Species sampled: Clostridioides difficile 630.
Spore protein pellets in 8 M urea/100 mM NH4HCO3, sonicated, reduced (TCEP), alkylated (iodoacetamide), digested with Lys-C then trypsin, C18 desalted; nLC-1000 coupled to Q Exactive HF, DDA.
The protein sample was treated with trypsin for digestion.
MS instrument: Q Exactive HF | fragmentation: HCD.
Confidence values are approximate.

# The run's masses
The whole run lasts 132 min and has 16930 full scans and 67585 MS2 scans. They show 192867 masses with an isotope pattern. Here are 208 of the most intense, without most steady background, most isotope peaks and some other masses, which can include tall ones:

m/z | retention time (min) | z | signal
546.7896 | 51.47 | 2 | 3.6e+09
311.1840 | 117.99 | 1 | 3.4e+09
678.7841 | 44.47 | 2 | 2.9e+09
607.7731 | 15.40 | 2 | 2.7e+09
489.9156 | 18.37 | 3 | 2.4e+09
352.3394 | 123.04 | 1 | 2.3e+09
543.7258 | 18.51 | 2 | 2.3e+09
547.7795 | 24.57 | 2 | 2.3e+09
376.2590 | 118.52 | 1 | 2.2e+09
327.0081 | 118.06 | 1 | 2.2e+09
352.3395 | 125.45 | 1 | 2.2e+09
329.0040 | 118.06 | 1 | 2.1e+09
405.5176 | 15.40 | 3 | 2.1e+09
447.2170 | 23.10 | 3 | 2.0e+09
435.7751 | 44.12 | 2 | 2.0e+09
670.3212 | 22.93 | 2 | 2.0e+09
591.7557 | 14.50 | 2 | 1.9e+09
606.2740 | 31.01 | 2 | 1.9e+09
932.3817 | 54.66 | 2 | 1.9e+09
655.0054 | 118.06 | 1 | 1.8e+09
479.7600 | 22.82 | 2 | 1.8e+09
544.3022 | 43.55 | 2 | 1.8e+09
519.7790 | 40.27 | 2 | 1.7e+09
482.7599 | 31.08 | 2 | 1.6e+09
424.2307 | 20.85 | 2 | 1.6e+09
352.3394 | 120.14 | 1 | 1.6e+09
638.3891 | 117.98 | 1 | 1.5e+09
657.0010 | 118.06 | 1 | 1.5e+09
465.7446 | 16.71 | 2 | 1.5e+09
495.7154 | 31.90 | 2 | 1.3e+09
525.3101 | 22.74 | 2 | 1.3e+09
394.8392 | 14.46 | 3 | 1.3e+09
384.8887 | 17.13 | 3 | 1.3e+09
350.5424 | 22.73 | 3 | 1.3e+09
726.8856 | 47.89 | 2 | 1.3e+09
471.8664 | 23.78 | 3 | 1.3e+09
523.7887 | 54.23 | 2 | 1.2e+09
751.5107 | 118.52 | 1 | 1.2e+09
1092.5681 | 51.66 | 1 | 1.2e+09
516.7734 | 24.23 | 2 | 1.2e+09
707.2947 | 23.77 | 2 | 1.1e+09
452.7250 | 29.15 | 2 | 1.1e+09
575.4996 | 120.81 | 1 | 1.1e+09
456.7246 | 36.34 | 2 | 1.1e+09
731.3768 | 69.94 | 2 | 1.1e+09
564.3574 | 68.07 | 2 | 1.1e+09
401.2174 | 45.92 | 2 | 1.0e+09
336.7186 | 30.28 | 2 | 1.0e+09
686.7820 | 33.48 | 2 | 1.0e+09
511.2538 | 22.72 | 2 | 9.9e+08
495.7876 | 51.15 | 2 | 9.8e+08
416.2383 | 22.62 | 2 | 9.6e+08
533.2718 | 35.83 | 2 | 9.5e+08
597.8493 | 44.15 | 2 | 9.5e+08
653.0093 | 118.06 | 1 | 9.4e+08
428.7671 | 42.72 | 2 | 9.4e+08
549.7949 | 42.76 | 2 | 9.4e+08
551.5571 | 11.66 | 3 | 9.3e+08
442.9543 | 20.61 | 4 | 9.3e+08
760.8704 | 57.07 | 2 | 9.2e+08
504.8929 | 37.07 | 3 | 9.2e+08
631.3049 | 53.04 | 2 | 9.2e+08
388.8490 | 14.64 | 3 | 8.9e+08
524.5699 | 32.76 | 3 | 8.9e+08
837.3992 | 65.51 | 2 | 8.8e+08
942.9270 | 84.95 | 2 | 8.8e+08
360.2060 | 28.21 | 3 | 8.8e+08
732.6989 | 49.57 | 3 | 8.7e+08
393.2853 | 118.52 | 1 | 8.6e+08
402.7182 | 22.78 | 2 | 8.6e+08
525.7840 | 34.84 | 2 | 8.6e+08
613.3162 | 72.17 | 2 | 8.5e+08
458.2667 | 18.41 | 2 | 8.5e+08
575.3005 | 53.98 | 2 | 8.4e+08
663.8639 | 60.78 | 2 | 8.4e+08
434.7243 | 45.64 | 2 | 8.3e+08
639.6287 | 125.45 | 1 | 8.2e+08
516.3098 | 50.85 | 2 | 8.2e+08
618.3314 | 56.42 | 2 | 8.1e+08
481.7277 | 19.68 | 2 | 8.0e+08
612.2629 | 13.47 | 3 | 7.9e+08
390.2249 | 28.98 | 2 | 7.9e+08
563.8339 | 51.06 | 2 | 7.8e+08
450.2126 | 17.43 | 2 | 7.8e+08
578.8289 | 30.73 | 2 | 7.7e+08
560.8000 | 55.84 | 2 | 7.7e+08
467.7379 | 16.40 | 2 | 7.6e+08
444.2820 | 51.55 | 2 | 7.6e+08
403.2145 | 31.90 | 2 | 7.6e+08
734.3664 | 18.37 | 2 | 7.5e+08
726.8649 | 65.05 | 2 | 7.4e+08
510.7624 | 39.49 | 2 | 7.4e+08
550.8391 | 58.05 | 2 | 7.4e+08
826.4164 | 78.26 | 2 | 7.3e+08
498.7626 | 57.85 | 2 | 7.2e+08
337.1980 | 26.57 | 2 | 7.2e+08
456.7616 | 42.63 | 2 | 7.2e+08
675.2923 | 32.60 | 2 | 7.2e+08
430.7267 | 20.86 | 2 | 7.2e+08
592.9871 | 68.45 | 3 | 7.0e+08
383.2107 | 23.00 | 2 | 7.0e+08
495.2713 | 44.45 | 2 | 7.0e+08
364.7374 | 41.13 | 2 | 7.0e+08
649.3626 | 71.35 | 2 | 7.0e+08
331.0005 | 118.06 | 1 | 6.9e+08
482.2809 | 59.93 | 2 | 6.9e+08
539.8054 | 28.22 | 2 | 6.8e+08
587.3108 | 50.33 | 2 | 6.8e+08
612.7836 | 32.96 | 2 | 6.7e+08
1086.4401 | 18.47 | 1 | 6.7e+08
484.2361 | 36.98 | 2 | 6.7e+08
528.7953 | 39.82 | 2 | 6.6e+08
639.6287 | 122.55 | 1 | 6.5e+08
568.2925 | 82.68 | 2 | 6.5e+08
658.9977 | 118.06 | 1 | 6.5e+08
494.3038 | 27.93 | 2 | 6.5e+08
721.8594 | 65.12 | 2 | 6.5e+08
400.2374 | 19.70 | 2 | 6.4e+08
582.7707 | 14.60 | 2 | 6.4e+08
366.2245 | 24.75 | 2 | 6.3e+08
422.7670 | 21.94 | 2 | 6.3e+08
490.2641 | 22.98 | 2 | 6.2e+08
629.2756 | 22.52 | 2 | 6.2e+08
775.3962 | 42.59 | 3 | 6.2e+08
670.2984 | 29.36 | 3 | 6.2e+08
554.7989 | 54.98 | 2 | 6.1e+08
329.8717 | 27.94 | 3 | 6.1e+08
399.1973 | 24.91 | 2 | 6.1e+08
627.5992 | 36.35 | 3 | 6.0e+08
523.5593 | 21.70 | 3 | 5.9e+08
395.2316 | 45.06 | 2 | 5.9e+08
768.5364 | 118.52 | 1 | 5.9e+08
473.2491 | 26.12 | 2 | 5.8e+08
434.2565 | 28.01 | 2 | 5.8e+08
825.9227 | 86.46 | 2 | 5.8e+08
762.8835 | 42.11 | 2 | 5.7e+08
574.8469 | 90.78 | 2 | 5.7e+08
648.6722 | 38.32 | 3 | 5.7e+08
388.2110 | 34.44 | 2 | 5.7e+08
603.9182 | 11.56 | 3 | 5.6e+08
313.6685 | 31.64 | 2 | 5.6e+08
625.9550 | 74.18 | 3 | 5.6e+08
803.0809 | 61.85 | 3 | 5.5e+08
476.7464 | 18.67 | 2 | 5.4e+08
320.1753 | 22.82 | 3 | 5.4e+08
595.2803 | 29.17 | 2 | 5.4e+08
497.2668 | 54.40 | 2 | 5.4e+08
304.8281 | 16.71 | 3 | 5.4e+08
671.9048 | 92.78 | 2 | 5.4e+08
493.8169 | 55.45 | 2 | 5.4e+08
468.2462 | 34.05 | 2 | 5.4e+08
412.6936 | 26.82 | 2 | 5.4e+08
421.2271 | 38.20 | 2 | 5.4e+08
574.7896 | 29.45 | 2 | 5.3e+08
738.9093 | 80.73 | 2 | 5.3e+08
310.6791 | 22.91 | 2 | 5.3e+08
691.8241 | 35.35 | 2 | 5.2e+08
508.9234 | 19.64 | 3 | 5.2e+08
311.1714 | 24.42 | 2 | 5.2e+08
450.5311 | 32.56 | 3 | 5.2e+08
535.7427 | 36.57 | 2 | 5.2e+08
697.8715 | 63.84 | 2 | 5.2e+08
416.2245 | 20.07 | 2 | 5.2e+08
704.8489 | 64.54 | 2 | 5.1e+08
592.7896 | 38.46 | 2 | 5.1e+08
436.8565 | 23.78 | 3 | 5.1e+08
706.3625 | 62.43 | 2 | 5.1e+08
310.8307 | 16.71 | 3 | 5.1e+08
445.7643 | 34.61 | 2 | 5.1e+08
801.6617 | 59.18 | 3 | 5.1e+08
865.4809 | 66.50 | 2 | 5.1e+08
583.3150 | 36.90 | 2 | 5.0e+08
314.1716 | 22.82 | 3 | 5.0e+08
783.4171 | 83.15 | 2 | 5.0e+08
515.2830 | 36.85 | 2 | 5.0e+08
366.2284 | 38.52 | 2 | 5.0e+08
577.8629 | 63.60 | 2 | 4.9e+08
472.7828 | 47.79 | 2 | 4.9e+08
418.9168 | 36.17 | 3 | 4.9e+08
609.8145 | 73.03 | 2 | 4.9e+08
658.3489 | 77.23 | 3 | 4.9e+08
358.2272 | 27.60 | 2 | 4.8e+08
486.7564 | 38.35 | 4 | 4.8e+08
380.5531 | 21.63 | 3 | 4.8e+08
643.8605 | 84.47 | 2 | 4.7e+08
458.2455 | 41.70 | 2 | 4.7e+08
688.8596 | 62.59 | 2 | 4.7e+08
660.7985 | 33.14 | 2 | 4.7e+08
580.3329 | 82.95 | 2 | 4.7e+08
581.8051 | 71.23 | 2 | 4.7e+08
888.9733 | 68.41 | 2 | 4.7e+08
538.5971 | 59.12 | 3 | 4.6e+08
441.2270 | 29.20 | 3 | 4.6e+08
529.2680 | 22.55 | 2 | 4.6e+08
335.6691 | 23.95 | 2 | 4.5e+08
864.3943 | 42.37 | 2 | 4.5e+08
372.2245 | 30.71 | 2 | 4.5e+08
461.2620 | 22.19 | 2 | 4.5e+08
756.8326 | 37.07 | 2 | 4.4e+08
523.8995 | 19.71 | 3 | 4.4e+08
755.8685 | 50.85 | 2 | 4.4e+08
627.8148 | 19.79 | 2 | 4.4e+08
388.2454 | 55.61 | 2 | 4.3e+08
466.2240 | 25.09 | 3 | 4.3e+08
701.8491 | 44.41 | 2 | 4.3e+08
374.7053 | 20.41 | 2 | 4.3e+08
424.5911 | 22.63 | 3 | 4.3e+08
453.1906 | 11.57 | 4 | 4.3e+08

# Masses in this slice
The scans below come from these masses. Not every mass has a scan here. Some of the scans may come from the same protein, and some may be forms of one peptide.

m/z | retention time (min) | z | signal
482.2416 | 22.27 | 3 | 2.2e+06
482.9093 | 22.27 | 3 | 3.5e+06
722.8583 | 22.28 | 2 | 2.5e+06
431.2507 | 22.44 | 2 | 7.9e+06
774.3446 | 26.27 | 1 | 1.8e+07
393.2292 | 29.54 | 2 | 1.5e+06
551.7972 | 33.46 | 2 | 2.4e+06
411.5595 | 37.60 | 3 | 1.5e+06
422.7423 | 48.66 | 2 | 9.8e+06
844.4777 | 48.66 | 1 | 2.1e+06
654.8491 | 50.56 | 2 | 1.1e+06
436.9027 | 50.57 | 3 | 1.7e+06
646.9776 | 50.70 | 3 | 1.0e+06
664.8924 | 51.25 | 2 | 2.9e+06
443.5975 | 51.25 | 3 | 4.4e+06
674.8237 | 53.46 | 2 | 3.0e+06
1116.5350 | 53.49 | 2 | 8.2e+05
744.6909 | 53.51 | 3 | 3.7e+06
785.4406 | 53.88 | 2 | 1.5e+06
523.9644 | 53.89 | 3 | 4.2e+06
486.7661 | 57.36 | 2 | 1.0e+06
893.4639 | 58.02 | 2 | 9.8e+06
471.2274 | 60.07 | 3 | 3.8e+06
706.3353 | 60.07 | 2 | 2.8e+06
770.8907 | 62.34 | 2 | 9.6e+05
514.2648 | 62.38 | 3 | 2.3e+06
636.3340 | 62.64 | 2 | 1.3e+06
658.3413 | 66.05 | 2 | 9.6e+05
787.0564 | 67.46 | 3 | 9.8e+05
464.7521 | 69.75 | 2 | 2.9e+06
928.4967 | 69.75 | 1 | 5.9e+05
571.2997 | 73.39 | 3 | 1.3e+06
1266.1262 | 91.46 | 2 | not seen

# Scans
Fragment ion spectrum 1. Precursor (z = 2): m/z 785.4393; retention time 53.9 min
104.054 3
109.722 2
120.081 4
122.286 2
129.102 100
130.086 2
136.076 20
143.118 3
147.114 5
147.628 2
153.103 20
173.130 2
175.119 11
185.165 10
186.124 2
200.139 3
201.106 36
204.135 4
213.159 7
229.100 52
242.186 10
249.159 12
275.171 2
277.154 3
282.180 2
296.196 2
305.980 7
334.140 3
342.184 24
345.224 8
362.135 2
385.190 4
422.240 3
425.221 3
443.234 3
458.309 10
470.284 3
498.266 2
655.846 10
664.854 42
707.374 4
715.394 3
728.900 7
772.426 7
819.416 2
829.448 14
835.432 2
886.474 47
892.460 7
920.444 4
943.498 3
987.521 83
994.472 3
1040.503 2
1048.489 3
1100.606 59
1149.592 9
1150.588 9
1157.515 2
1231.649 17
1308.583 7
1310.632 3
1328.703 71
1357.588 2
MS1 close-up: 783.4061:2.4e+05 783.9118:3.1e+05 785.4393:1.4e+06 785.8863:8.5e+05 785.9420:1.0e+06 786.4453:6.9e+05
Matches:
#1 LKPMLTGGGQEIGIR [0.99]
Assignments:
104.054 → immonium M
175.119 → y1
201.106 → PM-CO internal
229.100 → PM internal
242.186 → b2
342.184 → PML internal
345.224 → y3
443.234 → PMLT internal
458.309 → y4
470.284 → b4
655.846 → y13-H2O^2
664.854 → y13^2
728.900 → y14^2
772.426 → y7
829.448 → y8
886.474 → y9
987.521 → y10
1100.606 → y11
1231.649 → y12
1328.703 → y13

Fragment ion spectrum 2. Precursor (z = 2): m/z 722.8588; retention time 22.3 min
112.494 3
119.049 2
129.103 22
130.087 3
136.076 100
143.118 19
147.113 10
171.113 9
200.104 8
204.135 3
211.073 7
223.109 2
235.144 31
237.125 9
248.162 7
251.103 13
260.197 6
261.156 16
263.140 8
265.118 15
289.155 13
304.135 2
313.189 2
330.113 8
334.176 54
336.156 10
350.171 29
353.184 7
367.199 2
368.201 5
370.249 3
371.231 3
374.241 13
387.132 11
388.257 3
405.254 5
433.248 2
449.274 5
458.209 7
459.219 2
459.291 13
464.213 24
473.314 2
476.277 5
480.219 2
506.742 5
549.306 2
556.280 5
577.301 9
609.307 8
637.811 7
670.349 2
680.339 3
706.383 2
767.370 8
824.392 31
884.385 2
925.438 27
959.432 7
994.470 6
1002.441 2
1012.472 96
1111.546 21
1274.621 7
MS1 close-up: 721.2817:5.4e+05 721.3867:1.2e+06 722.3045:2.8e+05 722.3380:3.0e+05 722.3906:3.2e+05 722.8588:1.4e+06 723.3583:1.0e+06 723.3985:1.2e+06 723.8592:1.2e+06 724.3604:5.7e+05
Matches:
#1 GIYVSTGSAC[+57.0215]SSKK [0.99]
Assignments:
129.103 → y1-H2O
130.087 → y1-NH3
136.076 → immonium Y
143.118 → a2
147.113 → y1
171.113 → b2
235.144 → YV-CO internal
263.140 → YV internal
334.176 → b3
350.171 → YVS internal
405.254 → a4
433.248 → b4
449.274 → y4
506.742 → y10^2
556.280 → y11^2
609.307 → y5
637.811 → y12^2
680.339 → y6
767.370 → y7
824.392 → y8
925.438 → y9
994.470 → y10-H2O
1012.472 → y10
1111.546 → y11
1274.621 → y12

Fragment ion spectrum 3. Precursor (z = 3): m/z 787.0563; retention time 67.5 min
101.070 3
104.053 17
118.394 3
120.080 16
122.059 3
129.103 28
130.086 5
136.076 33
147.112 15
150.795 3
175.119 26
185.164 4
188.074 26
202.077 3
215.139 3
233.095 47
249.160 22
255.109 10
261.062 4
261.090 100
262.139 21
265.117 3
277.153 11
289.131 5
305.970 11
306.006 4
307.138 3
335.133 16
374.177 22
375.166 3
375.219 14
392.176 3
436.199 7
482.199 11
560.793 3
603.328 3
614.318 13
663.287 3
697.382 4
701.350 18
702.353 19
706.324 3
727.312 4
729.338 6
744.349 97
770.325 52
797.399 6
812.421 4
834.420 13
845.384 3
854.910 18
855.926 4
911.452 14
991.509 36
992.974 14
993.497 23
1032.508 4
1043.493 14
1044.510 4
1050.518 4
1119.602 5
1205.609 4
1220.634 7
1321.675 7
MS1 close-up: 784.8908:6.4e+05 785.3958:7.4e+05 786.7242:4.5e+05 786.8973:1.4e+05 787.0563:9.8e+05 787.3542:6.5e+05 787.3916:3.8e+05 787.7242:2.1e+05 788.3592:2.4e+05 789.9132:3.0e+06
Matches:
#1 MEIYLDNSATTKPYQEVIDK selected as M+1 [0.99]
Assignments:
101.070 → immonium Q
104.053 → immonium M
130.086 → y1-NH3
136.076 → immonium Y
147.112 → y1
233.095 → a2
261.090 → b2
262.139 → y2
277.153 → IY internal
374.177 → b3
375.219 → y3
392.176 → YLD internal
603.328 → y5
797.399 → y14^2
854.910 → y15^2
911.452 → y16^2
991.509 → y8
992.974 → y17^2
1119.602 → y9
1220.634 → y10
1321.675 → y11

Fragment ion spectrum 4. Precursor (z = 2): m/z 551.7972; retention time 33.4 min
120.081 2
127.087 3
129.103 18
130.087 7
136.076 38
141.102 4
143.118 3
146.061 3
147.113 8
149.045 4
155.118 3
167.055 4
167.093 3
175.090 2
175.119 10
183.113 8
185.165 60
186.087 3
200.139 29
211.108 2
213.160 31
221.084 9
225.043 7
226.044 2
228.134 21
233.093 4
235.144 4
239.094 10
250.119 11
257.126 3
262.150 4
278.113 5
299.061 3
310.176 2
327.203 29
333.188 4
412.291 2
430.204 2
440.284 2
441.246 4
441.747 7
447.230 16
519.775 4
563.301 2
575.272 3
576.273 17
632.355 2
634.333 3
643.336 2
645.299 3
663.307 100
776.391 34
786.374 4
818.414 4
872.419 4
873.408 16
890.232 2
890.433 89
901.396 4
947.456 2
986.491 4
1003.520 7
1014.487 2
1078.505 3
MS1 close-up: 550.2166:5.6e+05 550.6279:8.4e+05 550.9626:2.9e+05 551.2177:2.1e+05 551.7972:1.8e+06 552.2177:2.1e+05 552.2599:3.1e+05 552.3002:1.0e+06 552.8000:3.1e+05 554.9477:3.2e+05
Matches:
#1 VLNISENASR [0.99]
Assignments:
175.119 → y1
185.165 → a2
186.087 → NA internal
200.139 → LN-CO internal
213.160 → b2
228.134 → LN internal
262.150 → y2
310.176 → b3-NH3
327.203 → b3
333.188 → y3
412.291 → a4
430.204 → y4-NH3
440.284 → b4
447.230 → y4
576.273 → y5
645.299 → y6-H2O
663.307 → y6
776.391 → y7
872.419 → y8-H2O
873.408 → y8-NH3
890.433 → y8
986.491 → y9-NH3
1003.520 → y9

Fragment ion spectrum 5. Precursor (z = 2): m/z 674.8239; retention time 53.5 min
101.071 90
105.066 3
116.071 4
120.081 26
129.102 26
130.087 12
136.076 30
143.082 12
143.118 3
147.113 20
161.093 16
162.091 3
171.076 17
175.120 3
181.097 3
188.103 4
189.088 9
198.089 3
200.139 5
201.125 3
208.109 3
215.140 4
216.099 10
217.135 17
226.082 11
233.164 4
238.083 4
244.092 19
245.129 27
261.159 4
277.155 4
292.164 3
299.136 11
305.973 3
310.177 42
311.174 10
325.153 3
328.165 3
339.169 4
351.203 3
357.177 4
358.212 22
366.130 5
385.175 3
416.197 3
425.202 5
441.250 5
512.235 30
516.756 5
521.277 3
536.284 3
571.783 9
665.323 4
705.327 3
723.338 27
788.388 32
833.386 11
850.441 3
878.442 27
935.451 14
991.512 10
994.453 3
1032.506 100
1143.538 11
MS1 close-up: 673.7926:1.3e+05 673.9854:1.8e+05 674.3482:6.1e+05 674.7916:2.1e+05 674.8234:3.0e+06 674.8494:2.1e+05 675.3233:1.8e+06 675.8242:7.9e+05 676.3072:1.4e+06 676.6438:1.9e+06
Matches:
#1 TSQPFLYSDYK [0.99]
Assignments:
101.071 → immonium Q
120.081 → immonium F
129.102 → y1-H2O
130.087 → y1-NH3
136.076 → immonium Y
147.113 → y1
161.093 → a2
171.076 → b2-H2O
188.103 → SQ-CO internal
189.088 → b2
198.089 → SQ-H2O internal
216.099 → SQ internal
217.135 → PF-CO internal
233.164 → FL-CO internal
245.129 → PF internal
261.159 → FL internal
277.155 → LY internal
292.164 → y2-H2O
299.136 → b3-H2O
310.177 → y2
358.212 → PFL internal
366.130 → YSD internal
425.202 → y3
512.235 → y4
516.756 → y8^2
521.277 → PFLY internal
571.783 → y9-H2O^2
723.338 → PFLYSD internal
788.388 → y6
935.451 → y7
1032.506 → y8
1143.538 → y9-NH3

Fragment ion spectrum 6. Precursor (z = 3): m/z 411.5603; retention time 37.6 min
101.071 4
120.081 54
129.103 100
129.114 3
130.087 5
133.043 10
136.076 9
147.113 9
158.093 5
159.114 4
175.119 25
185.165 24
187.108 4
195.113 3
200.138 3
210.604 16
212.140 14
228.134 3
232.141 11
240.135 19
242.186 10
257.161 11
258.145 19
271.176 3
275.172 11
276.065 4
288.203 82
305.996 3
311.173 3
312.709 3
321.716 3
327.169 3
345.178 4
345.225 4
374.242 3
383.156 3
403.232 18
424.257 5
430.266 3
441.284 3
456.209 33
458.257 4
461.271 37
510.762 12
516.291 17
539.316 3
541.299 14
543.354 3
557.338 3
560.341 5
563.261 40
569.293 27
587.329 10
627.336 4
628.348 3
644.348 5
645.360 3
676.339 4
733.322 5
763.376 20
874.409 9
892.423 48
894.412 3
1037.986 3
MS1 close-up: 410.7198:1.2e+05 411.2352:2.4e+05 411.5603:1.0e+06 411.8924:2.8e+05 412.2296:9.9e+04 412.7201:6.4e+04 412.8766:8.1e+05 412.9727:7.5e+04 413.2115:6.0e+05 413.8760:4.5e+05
Matches:
#1 VLKESIC[+57.0215]DLR [0.99]
Assignments:
129.114 → immonium R
133.043 → immonium C(cam)
158.093 → y1-NH3
175.119 → y1
185.165 → a2
271.176 → y2-NH3
288.203 → y2
327.169 → KES-H2O internal
345.178 → KES internal
403.232 → y3
510.762 → y8^2
539.316 → b5-H2O
557.338 → b5
563.261 → y4
676.339 → y5
763.376 → y6
874.409 → y7-H2O
892.423 → y7

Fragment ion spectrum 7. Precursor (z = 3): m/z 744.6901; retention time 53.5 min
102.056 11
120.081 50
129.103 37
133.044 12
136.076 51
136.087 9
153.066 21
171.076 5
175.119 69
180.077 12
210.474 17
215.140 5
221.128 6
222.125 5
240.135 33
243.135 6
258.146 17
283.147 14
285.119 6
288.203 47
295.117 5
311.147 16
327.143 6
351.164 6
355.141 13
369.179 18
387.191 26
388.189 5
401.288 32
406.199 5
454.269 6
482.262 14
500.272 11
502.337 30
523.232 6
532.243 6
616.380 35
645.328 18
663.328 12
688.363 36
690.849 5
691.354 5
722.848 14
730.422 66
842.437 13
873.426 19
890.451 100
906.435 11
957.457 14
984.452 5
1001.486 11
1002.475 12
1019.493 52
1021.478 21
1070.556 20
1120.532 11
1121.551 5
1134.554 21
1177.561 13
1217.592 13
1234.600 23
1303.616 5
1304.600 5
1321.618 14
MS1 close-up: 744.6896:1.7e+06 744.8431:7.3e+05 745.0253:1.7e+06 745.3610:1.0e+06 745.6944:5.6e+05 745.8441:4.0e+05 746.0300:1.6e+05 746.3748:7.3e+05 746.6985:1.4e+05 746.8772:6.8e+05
Matches:
#1 EKEIYFTSGGTEC[+57.0215]NNTIIR [0.99]
Assignments:
102.056 → a1
120.081 → immonium F
133.044 → immonium C(cam)
136.076 → immonium Y
175.119 → y1
215.140 → TI internal
240.135 → b2-H2O
243.135 → EI internal
258.146 → b2
288.203 → y2
369.179 → b3-H2O
387.191 → b3
388.189 → EIY-H2O internal
401.288 → y3
406.199 → EIY internal
482.262 → b4-H2O
500.272 → b4
502.337 → y4
616.380 → y5
645.328 → b5-H2O
663.328 → b5
730.422 → y6
873.426 → y7-NH3
890.451 → y7
1001.486 → y8-H2O
1002.475 → y8-NH3
1019.493 → y8
1120.532 → y9
1177.561 → y10
1234.600 → y11
1303.616 → y12-H2O
1304.600 → y12-NH3
1321.618 → y12

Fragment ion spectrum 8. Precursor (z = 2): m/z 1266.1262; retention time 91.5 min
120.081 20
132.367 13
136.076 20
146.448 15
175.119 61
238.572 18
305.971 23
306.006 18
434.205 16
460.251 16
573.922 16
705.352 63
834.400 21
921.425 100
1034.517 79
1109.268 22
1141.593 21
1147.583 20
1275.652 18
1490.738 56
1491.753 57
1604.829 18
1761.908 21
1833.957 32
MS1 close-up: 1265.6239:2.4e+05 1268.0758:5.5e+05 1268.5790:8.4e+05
Matches:
#1 YATGFSAASALSQQILSEGSTAVDR selected as M+1 [0.90]
Assignments:
120.081 → immonium F
136.076 → immonium Y
175.119 → y1
460.251 → y4
705.352 → y7
834.400 → y8
921.425 → y9
1034.517 → y10
1147.583 → y11
1275.652 → y12
1490.738 → y14
1491.753 → y14+i
1761.908 → y17

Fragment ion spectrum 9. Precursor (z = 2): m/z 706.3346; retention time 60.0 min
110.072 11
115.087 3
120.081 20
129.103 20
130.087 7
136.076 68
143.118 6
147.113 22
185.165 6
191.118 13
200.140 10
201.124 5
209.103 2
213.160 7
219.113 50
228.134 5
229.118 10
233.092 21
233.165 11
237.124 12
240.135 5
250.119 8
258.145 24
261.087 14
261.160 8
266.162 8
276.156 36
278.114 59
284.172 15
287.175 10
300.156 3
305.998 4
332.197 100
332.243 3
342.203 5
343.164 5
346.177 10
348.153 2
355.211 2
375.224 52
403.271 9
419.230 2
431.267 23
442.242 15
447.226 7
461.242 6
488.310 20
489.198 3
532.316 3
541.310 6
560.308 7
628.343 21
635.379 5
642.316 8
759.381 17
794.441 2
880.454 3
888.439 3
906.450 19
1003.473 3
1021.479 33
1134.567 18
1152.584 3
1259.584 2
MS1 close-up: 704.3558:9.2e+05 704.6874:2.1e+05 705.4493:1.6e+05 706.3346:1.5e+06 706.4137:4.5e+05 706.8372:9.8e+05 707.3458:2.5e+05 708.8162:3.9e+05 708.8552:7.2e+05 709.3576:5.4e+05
Matches:
#1 YNIDFMSVSAHK [0.99]
Assignments:
110.072 → immonium H
120.081 → immonium F
129.103 → y1-H2O
130.087 → y1-NH3
136.076 → immonium Y
147.113 → y1
240.135 → VSA-H2O internal
250.119 → a2
258.145 → VSA internal
261.087 → b2-NH3
266.162 → y2-H2O
278.114 → b2
284.172 → y2
343.164 → NID internal
355.211 → y3
442.242 → y4
489.198 → b4-NH3
541.310 → y5
628.343 → y6
759.381 → y7
888.439 → y8-H2O
906.450 → y8
1003.473 → y9-H2O
1021.479 → y9
1134.567 → y10

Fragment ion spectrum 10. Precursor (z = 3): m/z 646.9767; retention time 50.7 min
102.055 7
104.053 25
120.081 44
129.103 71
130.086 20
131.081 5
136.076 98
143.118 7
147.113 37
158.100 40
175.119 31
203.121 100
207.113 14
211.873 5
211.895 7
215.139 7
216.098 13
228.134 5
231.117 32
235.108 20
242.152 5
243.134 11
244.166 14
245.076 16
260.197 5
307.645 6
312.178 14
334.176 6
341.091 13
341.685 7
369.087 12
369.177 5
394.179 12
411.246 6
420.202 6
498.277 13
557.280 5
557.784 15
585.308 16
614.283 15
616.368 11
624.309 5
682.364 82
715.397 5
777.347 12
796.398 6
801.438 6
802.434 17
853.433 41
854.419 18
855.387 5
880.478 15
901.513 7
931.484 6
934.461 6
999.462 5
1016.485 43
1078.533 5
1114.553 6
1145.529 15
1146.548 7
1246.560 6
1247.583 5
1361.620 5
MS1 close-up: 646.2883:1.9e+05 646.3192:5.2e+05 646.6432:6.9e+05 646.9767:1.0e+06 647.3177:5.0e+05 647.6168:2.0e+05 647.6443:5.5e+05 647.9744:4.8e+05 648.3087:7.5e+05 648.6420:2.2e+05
Matches:
#1 MVYALNTEYGNPSSVHR selected as M+1 [0.98]
Assignments:
102.055 → immonium E
104.053 → immonium M
136.076 → immonium Y
175.119 → y1
203.121 → a2
207.113 → YA-CO internal
216.098 → NT internal
228.134 → LN internal
231.117 → b2
235.108 → YA internal
312.178 → y2
334.176 → VYA internal
341.685 → y6^2
394.179 → b3
411.246 → y3
498.277 → y4
585.308 → y5
682.364 → y6
796.398 → y7
853.433 → y8
854.419 → y15^2
999.462 → y9-NH3
1016.485 → y9
1145.529 → y10
1246.560 → y11

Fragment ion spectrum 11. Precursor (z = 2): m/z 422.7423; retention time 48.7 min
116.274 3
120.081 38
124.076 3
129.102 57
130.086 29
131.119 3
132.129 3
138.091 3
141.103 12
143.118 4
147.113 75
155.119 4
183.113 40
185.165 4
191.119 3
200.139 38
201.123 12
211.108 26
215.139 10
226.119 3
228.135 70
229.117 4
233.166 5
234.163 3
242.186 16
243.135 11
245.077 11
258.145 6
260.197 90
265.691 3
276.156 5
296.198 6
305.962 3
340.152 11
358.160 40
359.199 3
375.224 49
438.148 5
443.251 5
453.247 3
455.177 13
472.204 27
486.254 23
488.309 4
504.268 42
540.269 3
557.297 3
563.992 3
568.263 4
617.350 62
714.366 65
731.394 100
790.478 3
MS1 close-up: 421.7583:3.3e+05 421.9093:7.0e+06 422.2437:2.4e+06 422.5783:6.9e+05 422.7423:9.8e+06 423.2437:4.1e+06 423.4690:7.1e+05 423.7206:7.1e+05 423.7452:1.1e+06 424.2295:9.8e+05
Matches:
#1 INIEDLK [0.95]
Assignments:
129.102 → y1-H2O
130.086 → y1-NH3
147.113 → y1
200.139 → a2
201.123 → DL-CO internal
211.108 → b2-NH3
215.139 → IE-CO internal
228.135 → b2
229.117 → DL internal
242.186 → y2-H2O
243.135 → IE internal
245.077 → ED internal
260.197 → y2
340.152 → IED-H2O internal
358.160 → IED internal
375.224 → y3
472.204 → NIED internal
486.254 → y4-H2O
504.268 → y4
568.263 → b5-NH3
617.350 → y5
714.366 → y6-NH3
731.394 → y6

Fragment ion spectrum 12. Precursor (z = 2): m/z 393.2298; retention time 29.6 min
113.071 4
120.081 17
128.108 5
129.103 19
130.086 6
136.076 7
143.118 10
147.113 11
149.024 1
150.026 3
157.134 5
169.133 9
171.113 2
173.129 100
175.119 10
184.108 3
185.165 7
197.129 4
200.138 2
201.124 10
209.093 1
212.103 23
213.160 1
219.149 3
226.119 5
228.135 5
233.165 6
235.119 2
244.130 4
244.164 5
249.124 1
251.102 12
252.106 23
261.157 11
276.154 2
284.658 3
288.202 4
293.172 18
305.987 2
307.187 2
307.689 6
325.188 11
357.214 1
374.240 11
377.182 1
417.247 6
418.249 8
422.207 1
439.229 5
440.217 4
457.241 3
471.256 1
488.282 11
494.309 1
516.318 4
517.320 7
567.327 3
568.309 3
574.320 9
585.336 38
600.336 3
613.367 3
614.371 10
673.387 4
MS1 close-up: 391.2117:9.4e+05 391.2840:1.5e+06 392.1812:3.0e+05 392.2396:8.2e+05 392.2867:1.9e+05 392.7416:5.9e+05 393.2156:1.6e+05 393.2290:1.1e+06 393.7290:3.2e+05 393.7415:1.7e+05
Matches:
#1 SIPNLNK [0.90]
Assignments:
129.103 → y1-H2O
130.086 → y1-NH3
147.113 → y1
173.129 → a2
184.108 → PN-CO internal
200.138 → NL-CO internal
201.124 → b2
212.103 → PN internal
228.135 → NL internal
244.130 → y2-NH3
261.157 → y2
284.658 → y5-NH3^2
293.172 → y5^2
325.188 → IPN internal
357.214 → y3-NH3
374.240 → y3
439.229 → PNLN internal
471.256 → y4-NH3
488.282 → y4
568.309 → y5-NH3
585.336 → y5

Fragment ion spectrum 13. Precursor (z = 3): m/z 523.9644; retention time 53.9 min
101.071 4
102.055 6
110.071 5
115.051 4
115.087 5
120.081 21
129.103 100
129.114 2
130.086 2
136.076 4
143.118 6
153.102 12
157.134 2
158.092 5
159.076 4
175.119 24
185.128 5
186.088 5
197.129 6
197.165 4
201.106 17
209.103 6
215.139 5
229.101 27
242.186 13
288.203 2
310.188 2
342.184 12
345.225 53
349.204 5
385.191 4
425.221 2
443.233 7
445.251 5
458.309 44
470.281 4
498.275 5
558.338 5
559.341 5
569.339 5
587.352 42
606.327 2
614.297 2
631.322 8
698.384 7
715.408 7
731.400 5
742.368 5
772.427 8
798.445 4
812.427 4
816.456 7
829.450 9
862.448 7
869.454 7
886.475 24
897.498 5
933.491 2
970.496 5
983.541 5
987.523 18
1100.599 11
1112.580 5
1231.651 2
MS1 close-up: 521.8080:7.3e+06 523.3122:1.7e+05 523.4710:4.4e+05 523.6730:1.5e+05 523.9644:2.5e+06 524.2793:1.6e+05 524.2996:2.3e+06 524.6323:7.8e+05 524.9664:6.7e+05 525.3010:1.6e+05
Same neutral mass as scan 1, in a different charge state and at about the same time. Shared peaks include scan 1's y3, y4, y7, y8, y9, y10, y11 and y12.
Matches:
#1 LKPMLTGGGQEIGIR [0.98]
Assignments:
101.071 → immonium Q
102.055 → immonium E
115.051 → GG internal
129.114 → immonium R
158.092 → y1-NH3
159.076 → TG internal
175.119 → y1
186.088 → GQ internal
197.129 → LT-H2O internal
201.106 → PM-CO internal
215.139 → LT internal
229.101 → PM internal
242.186 → b2
288.203 → y2
342.184 → PML internal
345.225 → y3
349.204 → y6-H2O^2
443.233 → PMLT internal
458.309 → y4
470.281 → b4
569.339 → y5-H2O
587.352 → y5
698.384 → b14^2
715.408 → y6
772.427 → y7
798.445 → b8
812.427 → y8-NH3
829.450 → y8
869.454 → y9-NH3
886.475 → y9
970.496 → y10-NH3
983.541 → b10
987.523 → y10
1100.599 → y11
1112.580 → b11
1231.651 → y12

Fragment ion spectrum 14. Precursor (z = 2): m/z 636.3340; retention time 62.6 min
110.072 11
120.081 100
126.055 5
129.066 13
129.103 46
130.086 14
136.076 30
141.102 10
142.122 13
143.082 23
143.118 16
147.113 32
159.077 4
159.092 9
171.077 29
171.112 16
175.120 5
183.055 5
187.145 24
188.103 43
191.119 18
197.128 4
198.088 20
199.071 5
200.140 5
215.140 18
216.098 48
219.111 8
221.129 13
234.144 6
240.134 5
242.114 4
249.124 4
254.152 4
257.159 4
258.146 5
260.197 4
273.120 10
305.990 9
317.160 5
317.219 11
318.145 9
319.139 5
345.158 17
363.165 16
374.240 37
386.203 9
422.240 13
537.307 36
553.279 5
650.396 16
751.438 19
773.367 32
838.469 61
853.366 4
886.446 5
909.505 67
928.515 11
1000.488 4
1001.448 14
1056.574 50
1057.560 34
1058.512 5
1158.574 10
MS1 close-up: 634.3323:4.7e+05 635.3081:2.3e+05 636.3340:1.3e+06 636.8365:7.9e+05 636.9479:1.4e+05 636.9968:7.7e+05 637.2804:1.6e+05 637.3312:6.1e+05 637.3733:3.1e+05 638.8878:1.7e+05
Matches:
#1 NTFASTLYGGIK [0.99]
Assignments:
120.081 → immonium F
129.103 → y1-H2O
130.086 → y1-NH3
136.076 → immonium Y
143.118 → GI-CO internal
147.113 → y1
159.077 → AS internal
171.112 → GI internal
188.103 → a2
191.119 → FA-CO internal
198.088 → b2-H2O
199.071 → b2-NH3
216.098 → b2
219.111 → FA internal
221.129 → TF-CO internal
249.124 → TF internal
260.197 → y2
317.219 → y3
345.158 → b3-H2O
363.165 → b3
374.240 → y4
537.307 → y5
751.438 → y7
838.469 → y8
909.505 → y9
1056.574 → y10
Looks chimeric with: ITGNIGYMFQK, 2+, precursor 636.32. Ions: b2 215.140, b4 386.203, y3 422.240, y4 553.279, y6 773.367, y7 886.446, y8 1000.488

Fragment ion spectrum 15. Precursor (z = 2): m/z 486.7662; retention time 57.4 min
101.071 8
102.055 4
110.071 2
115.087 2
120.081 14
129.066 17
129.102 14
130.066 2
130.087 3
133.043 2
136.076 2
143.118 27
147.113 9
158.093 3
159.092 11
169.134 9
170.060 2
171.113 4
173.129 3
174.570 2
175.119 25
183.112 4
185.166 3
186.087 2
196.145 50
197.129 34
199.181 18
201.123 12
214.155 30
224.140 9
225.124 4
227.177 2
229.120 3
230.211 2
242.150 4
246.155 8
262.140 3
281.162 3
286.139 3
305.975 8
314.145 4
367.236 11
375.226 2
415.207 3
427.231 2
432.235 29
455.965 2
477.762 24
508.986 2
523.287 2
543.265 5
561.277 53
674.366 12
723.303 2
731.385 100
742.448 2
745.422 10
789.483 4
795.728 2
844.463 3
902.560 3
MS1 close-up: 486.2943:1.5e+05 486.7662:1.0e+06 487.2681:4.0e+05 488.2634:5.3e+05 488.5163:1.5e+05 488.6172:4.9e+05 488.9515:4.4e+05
Matches:
#1 QIGIEWAR [0.99]
Assignments:
101.071 → a1
102.055 → immonium E
143.118 → IG-CO internal
158.093 → y1-NH3
159.092 → immonium W
171.113 → IG internal
175.119 → y1
214.155 → a2
224.140 → b2-H2O
225.124 → b2-NH3
242.150 → b2
246.155 → y2
281.162 → b3-H2O
415.207 → y3-NH3
432.235 → y3
477.762 → parent-H2O^2
523.287 → b5-H2O
543.265 → y4-H2O
561.277 → y4
674.366 → y5
731.385 → y6
844.463 → y7

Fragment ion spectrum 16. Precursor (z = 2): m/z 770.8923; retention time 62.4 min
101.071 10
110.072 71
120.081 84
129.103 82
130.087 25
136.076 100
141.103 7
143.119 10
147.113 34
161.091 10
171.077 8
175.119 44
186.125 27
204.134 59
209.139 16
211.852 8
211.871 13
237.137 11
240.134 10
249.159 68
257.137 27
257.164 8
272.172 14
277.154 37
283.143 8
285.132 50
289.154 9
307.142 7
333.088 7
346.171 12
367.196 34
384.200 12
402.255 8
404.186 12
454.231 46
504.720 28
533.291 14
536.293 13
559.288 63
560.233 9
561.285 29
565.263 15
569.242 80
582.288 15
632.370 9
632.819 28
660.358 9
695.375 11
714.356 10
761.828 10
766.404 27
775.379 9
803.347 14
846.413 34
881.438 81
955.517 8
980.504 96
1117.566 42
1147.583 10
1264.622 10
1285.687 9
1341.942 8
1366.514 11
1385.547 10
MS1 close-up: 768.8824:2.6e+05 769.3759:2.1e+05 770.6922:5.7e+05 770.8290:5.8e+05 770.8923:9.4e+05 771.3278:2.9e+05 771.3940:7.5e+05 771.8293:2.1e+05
Matches:
#1 IYFHVDAIQSYGK [0.99]
Assignments:
101.071 → immonium Q
110.072 → immonium H
120.081 → immonium F
129.103 → y1-H2O
130.087 → y1-NH3
136.076 → immonium Y
147.113 → y1
186.125 → y2-H2O
204.134 → y2
209.139 → HV-CO internal
237.137 → HV internal
249.159 → a2
277.154 → b2
367.196 → y3
454.231 → y4
533.291 → a4
559.288 → y10^2
561.285 → b4
565.263 → y5-NH3
582.288 → y5
632.819 → y11^2
660.358 → b5
695.375 → y6
714.356 → y12^2
766.404 → y7
775.379 → b6
846.413 → b7
881.438 → y8
980.504 → y9
1117.566 → y10
1264.622 → y11

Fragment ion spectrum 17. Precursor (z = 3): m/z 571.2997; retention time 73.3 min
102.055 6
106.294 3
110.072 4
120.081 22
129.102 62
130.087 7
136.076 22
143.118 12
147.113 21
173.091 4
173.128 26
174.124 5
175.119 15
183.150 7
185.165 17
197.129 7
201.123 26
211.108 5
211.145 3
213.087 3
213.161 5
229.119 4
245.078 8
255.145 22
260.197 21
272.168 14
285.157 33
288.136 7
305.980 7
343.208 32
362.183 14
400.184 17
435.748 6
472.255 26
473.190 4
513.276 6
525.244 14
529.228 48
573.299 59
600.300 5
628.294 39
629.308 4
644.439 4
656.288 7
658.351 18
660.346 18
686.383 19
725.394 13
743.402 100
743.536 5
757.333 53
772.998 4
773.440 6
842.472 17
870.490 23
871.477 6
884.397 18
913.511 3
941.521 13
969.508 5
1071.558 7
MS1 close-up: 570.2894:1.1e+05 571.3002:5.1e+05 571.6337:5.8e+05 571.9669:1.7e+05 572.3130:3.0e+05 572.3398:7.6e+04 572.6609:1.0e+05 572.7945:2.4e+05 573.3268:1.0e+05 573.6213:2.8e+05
Matches: not identified

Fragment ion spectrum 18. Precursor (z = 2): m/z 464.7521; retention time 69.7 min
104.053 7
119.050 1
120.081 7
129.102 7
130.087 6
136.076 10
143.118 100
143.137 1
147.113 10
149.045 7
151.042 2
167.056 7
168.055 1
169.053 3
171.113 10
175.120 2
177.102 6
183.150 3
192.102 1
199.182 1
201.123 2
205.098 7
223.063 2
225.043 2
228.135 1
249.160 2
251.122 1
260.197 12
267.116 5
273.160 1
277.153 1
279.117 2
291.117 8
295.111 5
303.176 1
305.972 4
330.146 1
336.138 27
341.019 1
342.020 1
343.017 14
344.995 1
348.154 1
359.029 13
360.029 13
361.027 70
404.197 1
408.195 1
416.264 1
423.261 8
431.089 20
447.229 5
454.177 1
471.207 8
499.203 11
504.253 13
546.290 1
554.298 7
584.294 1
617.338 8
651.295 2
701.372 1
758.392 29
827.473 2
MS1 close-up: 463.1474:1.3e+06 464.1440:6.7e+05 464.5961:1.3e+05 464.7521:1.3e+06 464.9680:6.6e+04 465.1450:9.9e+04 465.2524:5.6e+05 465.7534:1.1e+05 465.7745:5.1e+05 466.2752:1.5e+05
Matches:
#1 GIGFMYIK [0.99]
Assignments:
104.053 → immonium M
120.081 → immonium F
129.102 → y1-H2O
130.087 → y1-NH3
136.076 → immonium Y
143.118 → a2
147.113 → y1
171.113 → b2
177.102 → GF-CO internal
205.098 → GF internal
228.135 → b3
249.160 → YI-CO internal
251.122 → FM-CO internal
260.197 → y2
267.116 → MY-CO internal
277.153 → YI internal
279.117 → FM internal
295.111 → MY internal
336.138 → GFM internal
408.195 → MYI internal
423.261 → y3
499.203 → GFMY internal
554.298 → y4
651.295 → b6-H2O
701.372 → y5
758.392 → y6

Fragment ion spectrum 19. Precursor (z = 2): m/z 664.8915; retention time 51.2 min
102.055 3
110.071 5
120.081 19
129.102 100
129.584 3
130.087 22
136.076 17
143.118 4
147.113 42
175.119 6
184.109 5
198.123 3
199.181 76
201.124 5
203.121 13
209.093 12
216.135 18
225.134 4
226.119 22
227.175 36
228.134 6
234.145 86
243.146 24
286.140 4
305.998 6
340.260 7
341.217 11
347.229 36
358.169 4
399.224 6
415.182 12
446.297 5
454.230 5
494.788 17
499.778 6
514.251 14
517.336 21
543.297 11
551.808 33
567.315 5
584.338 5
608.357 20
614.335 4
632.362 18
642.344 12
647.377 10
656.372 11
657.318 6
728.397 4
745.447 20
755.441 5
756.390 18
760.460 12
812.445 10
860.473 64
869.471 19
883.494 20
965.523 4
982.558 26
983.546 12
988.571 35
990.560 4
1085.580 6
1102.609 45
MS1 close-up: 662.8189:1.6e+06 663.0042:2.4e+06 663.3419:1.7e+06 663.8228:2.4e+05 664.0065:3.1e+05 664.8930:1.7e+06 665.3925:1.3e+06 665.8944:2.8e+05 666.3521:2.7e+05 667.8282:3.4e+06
Matches:
#1 ILNKDLDAVISK [0.99]
Assignments:
129.102 → y1-H2O
130.087 → y1-NH3
147.113 → y1
199.181 → a2
201.124 → IS internal
216.135 → y2-H2O
227.175 → b2
228.134 → LN internal
234.145 → y2
243.146 → NK internal
286.140 → DAV internal
341.217 → b3
347.229 → y3
358.169 → NKD internal
399.224 → LDAV internal
415.182 → DLDA internal
446.297 → y4
494.788 → y9^2
517.336 → y5
543.297 → y10-NH3^2
551.808 → y10^2
567.315 → b5-NH3
584.338 → b5
608.357 → y11^2
632.362 → y6
656.372 → parent-NH3^2
745.447 → y7
812.445 → b7
860.473 → y8
883.494 → b8
965.523 → b9-NH3
982.558 → b9
988.571 → y9
1085.580 → y10-NH3
1102.609 → y10

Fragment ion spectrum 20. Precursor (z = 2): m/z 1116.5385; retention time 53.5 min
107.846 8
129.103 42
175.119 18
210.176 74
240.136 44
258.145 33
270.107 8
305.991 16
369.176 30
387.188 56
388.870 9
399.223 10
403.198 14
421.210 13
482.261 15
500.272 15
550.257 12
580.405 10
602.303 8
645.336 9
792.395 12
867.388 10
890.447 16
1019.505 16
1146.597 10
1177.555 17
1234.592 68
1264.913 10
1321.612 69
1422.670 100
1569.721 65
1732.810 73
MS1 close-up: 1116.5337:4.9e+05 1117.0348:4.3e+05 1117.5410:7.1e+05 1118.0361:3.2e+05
Same neutral mass as scan 7, at another charge and at about the same time. Recurring here: scan 7's b3, b4, y1, y7, y8, y10, y11 and y12.
Matches:
#1 EKEIYFTSGGTEC[+57.0215]NNTIIR [0.99]
Assignments:
175.119 → y1
240.136 → b2-H2O
258.145 → b2
369.176 → b3-H2O
387.188 → b3
482.261 → b4-H2O
500.272 → b4
645.336 → b5-H2O
792.395 → b6-H2O
890.447 → y7
1019.505 → y8
1177.555 → y10
1234.592 → y11
1321.612 → y12
1422.670 → y13
1569.721 → y14
1732.810 → y15

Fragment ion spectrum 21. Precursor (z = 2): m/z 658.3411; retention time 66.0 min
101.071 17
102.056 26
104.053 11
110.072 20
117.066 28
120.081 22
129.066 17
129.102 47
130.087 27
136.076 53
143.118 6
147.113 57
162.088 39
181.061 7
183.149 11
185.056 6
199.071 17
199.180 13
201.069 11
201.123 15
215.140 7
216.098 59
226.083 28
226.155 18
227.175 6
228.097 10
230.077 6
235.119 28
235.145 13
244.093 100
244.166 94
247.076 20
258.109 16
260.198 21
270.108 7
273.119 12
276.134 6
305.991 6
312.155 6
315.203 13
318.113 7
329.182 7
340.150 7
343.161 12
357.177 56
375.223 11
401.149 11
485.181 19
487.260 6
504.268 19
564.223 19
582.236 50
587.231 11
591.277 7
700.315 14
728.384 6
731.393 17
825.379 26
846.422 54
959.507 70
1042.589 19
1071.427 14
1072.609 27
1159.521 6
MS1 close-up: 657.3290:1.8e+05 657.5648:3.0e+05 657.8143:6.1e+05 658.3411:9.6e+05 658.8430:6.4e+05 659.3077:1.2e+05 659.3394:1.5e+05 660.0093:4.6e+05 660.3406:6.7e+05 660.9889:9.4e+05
Matches:
#1 NEIIDNIEDIK [0.99]
Assignments:
102.056 → immonium E
129.102 → y1-H2O
130.087 → y1-NH3
147.113 → y1
216.098 → a2
226.083 → b2-H2O
244.093 → b2
260.198 → y2
329.182 → a3
340.150 → b3-NH3
343.161 → IDN internal
357.177 → b3
375.223 → y3
504.268 → y4
731.393 → y6
846.422 → y7
959.507 → y8

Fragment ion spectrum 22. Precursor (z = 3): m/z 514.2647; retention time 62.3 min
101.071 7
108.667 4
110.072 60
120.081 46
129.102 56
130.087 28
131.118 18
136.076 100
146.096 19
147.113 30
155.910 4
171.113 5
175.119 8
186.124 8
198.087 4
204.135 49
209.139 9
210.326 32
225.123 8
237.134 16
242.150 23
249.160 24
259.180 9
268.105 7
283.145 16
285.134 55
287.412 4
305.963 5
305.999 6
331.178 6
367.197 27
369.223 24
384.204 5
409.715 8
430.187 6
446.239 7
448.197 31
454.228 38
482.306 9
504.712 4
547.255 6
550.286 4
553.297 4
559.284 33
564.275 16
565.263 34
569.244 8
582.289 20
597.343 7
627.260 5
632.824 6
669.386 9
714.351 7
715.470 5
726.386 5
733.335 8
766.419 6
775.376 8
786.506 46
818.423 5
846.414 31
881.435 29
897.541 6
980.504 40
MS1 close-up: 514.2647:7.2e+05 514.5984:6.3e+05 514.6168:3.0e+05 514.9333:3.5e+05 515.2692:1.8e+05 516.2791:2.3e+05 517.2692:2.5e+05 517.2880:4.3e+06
The same neutral mass as scan 16, in a different charge state and at about the same time. The peaks in common include that scan's y3, y4, y5, y8, y9, y10^2, y11^2 and y12^2.
Matches:
#1 IYFHVDAIQSYGK [0.99]
Assignments:
101.071 → immonium Q
110.072 → immonium H
120.081 → immonium F
129.102 → y1-H2O
130.087 → y1-NH3
136.076 → immonium Y
147.113 → y1
186.124 → y2-H2O
204.135 → y2
209.139 → HV-CO internal
237.134 → HV internal
242.150 → IQ internal
249.160 → a2
285.134 → FH internal
367.197 → y3
384.204 → FHV internal
448.197 → YFH internal
454.228 → y4
550.286 → y10-H2O^2
559.284 → y10^2
564.275 → y5-H2O
565.263 → y5-NH3
582.289 → y5
632.824 → y11^2
714.351 → y12^2
775.376 → b6
818.423 → a7
846.414 → b7
881.435 → y8
980.504 → y9

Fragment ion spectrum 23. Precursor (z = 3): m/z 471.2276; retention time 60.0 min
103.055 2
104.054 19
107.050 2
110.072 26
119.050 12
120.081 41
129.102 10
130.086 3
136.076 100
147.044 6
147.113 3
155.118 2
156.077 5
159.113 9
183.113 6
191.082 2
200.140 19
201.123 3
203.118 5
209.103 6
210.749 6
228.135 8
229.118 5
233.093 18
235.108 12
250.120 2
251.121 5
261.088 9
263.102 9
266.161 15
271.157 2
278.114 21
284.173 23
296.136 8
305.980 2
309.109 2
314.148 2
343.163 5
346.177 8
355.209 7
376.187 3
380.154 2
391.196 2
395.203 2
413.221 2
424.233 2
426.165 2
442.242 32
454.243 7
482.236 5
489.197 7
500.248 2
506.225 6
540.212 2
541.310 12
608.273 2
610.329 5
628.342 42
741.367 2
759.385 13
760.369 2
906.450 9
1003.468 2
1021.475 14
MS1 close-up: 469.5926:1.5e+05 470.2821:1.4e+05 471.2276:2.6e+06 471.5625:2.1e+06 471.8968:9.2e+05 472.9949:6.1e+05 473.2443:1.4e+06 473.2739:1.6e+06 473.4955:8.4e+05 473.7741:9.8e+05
Same neutral mass as scan 9, in a different charge state and at about the same time. Recurring here: scan 9's y2, y3, y4, y5, y6, y7, y8 and y9.
Matches:
#1 YNIDFMSVSAHK [0.99]
Assignments:
104.054 → immonium M
110.072 → immonium H
120.081 → immonium F
129.102 → y1-H2O
130.086 → y1-NH3
136.076 → immonium Y
147.113 → y1
200.140 → NI-CO internal
201.123 → ID-CO internal
209.103 → AH internal
228.135 → NI internal
229.118 → ID internal
235.108 → DF-CO internal
250.120 → a2
261.088 → b2-NH3
263.102 → DF internal
266.161 → y2-H2O
271.157 → y5^2
278.114 → b2
284.173 → y2
296.136 → SAH internal
343.163 → NID internal
355.209 → y3
376.187 → IDF internal
391.196 → b3
395.203 → VSAH internal
424.233 → y4-H2O
442.242 → y4
489.197 → b4-NH3
506.225 → b4
541.310 → y5
610.329 → y6-H2O
628.342 → y6
741.367 → y7-H2O
759.385 → y7
906.450 → y8
1003.468 → y9-H2O
1021.475 → y9

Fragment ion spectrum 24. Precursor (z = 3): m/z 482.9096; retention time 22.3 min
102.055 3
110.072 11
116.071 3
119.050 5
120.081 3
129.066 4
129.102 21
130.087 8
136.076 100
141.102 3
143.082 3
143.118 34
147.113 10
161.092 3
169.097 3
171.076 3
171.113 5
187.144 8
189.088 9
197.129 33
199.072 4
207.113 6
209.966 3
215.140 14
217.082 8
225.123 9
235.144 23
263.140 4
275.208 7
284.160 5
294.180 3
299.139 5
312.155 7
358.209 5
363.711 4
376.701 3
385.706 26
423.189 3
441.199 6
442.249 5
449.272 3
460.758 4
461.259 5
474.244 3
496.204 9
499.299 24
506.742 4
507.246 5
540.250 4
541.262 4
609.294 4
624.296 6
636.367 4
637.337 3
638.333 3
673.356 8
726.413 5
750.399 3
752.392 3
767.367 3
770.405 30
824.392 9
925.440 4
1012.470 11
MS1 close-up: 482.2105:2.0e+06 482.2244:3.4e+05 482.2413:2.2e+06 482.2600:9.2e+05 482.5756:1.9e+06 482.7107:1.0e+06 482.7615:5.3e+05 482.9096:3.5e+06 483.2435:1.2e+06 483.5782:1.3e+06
Matches:
#1 GIYVSTGSAC[+57.0215]SSKK selected as M+2 [0.99]
Assignments:
129.102 → y1-H2O
130.087 → y1-NH3
136.076 → immonium Y
143.118 → a2
147.113 → y1
171.113 → b2
275.208 → y2
449.272 → y4
506.742 → y10^2
507.246 → y10^2+i
609.294 → y5
767.367 → y7
824.392 → y8
925.440 → y9
1012.470 → y10

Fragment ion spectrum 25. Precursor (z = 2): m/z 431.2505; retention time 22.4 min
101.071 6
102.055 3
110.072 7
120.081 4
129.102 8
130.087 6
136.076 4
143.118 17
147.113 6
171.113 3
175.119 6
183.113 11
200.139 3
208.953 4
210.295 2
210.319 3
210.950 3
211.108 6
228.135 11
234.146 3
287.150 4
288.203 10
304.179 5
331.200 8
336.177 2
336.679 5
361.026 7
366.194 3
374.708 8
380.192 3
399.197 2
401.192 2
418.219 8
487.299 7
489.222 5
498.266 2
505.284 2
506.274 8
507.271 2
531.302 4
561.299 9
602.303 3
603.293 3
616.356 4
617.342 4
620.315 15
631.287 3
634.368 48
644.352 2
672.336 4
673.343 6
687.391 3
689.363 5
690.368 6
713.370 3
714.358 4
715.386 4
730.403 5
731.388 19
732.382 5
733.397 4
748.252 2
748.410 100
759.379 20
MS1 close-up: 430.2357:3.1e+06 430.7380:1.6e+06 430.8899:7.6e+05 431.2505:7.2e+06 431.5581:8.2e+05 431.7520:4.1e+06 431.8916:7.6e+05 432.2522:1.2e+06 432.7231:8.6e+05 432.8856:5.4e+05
Matches:
#1 INFRPSK [0.99]
Assignments:
120.081 → immonium F
129.102 → y1-H2O
130.087 → y1-NH3
147.113 → y1
200.139 → a2
211.108 → b2-NH3
228.135 → b2
234.146 → y2
304.179 → FR internal
331.200 → y3
366.194 → y6-NH3^2
374.708 → y6^2
418.219 → NFR internal
487.299 → y4
531.302 → b4
616.356 → y5-H2O
617.342 → y5-NH3
634.368 → y5
687.391 → a6
715.386 → b6
730.403 → y6-H2O
731.388 → y6-NH3
748.410 → y6

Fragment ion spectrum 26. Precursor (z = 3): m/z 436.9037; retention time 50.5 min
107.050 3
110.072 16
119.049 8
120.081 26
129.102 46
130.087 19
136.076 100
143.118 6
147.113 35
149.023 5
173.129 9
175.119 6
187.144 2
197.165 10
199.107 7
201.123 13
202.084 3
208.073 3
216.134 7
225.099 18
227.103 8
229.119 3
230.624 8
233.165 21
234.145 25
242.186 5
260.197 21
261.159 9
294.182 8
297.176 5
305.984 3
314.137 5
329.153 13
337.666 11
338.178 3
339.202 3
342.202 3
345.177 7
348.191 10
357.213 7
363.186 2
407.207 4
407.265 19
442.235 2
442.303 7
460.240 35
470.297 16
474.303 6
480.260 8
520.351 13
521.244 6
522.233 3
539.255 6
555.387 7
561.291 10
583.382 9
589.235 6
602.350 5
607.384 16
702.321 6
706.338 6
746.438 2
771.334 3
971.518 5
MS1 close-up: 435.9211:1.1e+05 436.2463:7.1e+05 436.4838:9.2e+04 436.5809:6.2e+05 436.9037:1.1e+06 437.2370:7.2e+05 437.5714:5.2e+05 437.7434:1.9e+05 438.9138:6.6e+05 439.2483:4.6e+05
Matches:
#1 LSHSNYSLFIK [0.99]
Assignments:
110.072 → immonium H
120.081 → immonium F
129.102 → y1-H2O
130.087 → y1-NH3
136.076 → immonium Y
147.113 → y1
173.129 → a2
201.123 → b2
202.084 → SN internal
225.099 → SH internal
233.165 → LF-CO internal
242.186 → y2-H2O
260.197 → y2
261.159 → LF internal
338.178 → b3
348.191 → SLF internal
407.207 → b4-H2O
407.265 → y3
520.351 → y4
521.244 → b5-H2O
522.233 → b5-NH3
539.255 → b5
607.384 → y5
702.321 → b6
771.334 → b7-H2O
971.518 → y8

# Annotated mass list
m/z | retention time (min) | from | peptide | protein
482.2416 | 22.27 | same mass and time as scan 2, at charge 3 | GIYVSTGSAC[+57.0215]SSKK | iscS1
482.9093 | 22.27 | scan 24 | GIYVSTGSAC[+57.0215]SSKK selected as M+2 | iscS1
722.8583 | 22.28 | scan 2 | GIYVSTGSAC[+57.0215]SSKK | iscS1
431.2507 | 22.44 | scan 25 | INFRPSK | iscS1
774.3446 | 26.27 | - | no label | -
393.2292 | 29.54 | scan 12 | SIPNLNK | Oligopeptidase F (Q180B4)
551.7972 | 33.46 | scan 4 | VLNISENASR | Oligopeptidase F (Q180B4)
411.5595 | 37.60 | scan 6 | VLKESIC[+57.0215]DLR | iscS1
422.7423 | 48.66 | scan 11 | INIEDLK | iscS1
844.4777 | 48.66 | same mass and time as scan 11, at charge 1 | INIEDLK | iscS1
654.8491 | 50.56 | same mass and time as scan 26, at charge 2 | LSHSNYSLFIK | Oligopeptidase F (Q180B4)
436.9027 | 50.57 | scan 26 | LSHSNYSLFIK | Oligopeptidase F (Q180B4)
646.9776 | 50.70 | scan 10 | MVYALNTEYGNPSSVHR selected as M+1 | iscS1
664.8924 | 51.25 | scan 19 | ILNKDLDAVISK | iscS1
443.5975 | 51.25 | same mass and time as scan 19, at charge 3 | ILNKDLDAVISK | iscS1
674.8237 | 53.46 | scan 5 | TSQPFLYSDYK | Oligopeptidase F (Q180B4)
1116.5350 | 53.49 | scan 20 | EKEIYFTSGGTEC[+57.0215]NNTIIR | iscS1
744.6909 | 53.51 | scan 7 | EKEIYFTSGGTEC[+57.0215]NNTIIR | iscS1
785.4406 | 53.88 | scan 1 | LKPMLTGGGQEIGIR | iscS1
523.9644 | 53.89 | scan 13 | LKPMLTGGGQEIGIR | iscS1
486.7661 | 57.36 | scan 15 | QIGIEWAR | Oligopeptidase F (Q180B4)
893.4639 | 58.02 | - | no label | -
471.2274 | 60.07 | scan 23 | YNIDFMSVSAHK | iscS1
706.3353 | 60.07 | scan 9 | YNIDFMSVSAHK | iscS1
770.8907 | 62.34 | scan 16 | IYFHVDAIQSYGK | iscS1
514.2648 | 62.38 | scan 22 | IYFHVDAIQSYGK | iscS1
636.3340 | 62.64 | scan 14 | NTFASTLYGGIK | Oligopeptidase F (Q180B4)
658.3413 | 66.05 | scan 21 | NEIIDNIEDIK | iscS1
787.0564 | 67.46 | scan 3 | MEIYLDNSATTKPYQEVIDK selected as M+1 | iscS1
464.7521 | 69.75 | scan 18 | GIGFMYIK | iscS1
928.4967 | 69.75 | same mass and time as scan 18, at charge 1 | GIGFMYIK | iscS1
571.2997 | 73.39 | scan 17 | no label | -
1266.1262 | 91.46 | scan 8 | YATGFSAASALSQQILSEGSTAVDR selected as M+1 | Oligopeptidase F (Q180B4)

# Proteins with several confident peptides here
- Scans 1, 2, 3, 6, 7, 9, 10, 11, 13, 16, 18, 19, 20, 21, 22, 23, 24 and 25: 13 peptides of Cysteine desulfurase (iscS1, Q189U9). These scans cover residues 1-37, 61-79, 127-133, 172-203, 209-216, 221-235, 253-264, 274-284, 316-329 and 368-377 of its 383 residues.
- Scans 4, 5, 8, 12, 14, 15 and 26: 7 peptides of Oligopeptidase F (CD630_32690, Q180B4). These scans cover residues 57-66, 193-203, 226-237, 276-282, 399-409, 502-509 and 522-546 of its 594 residues.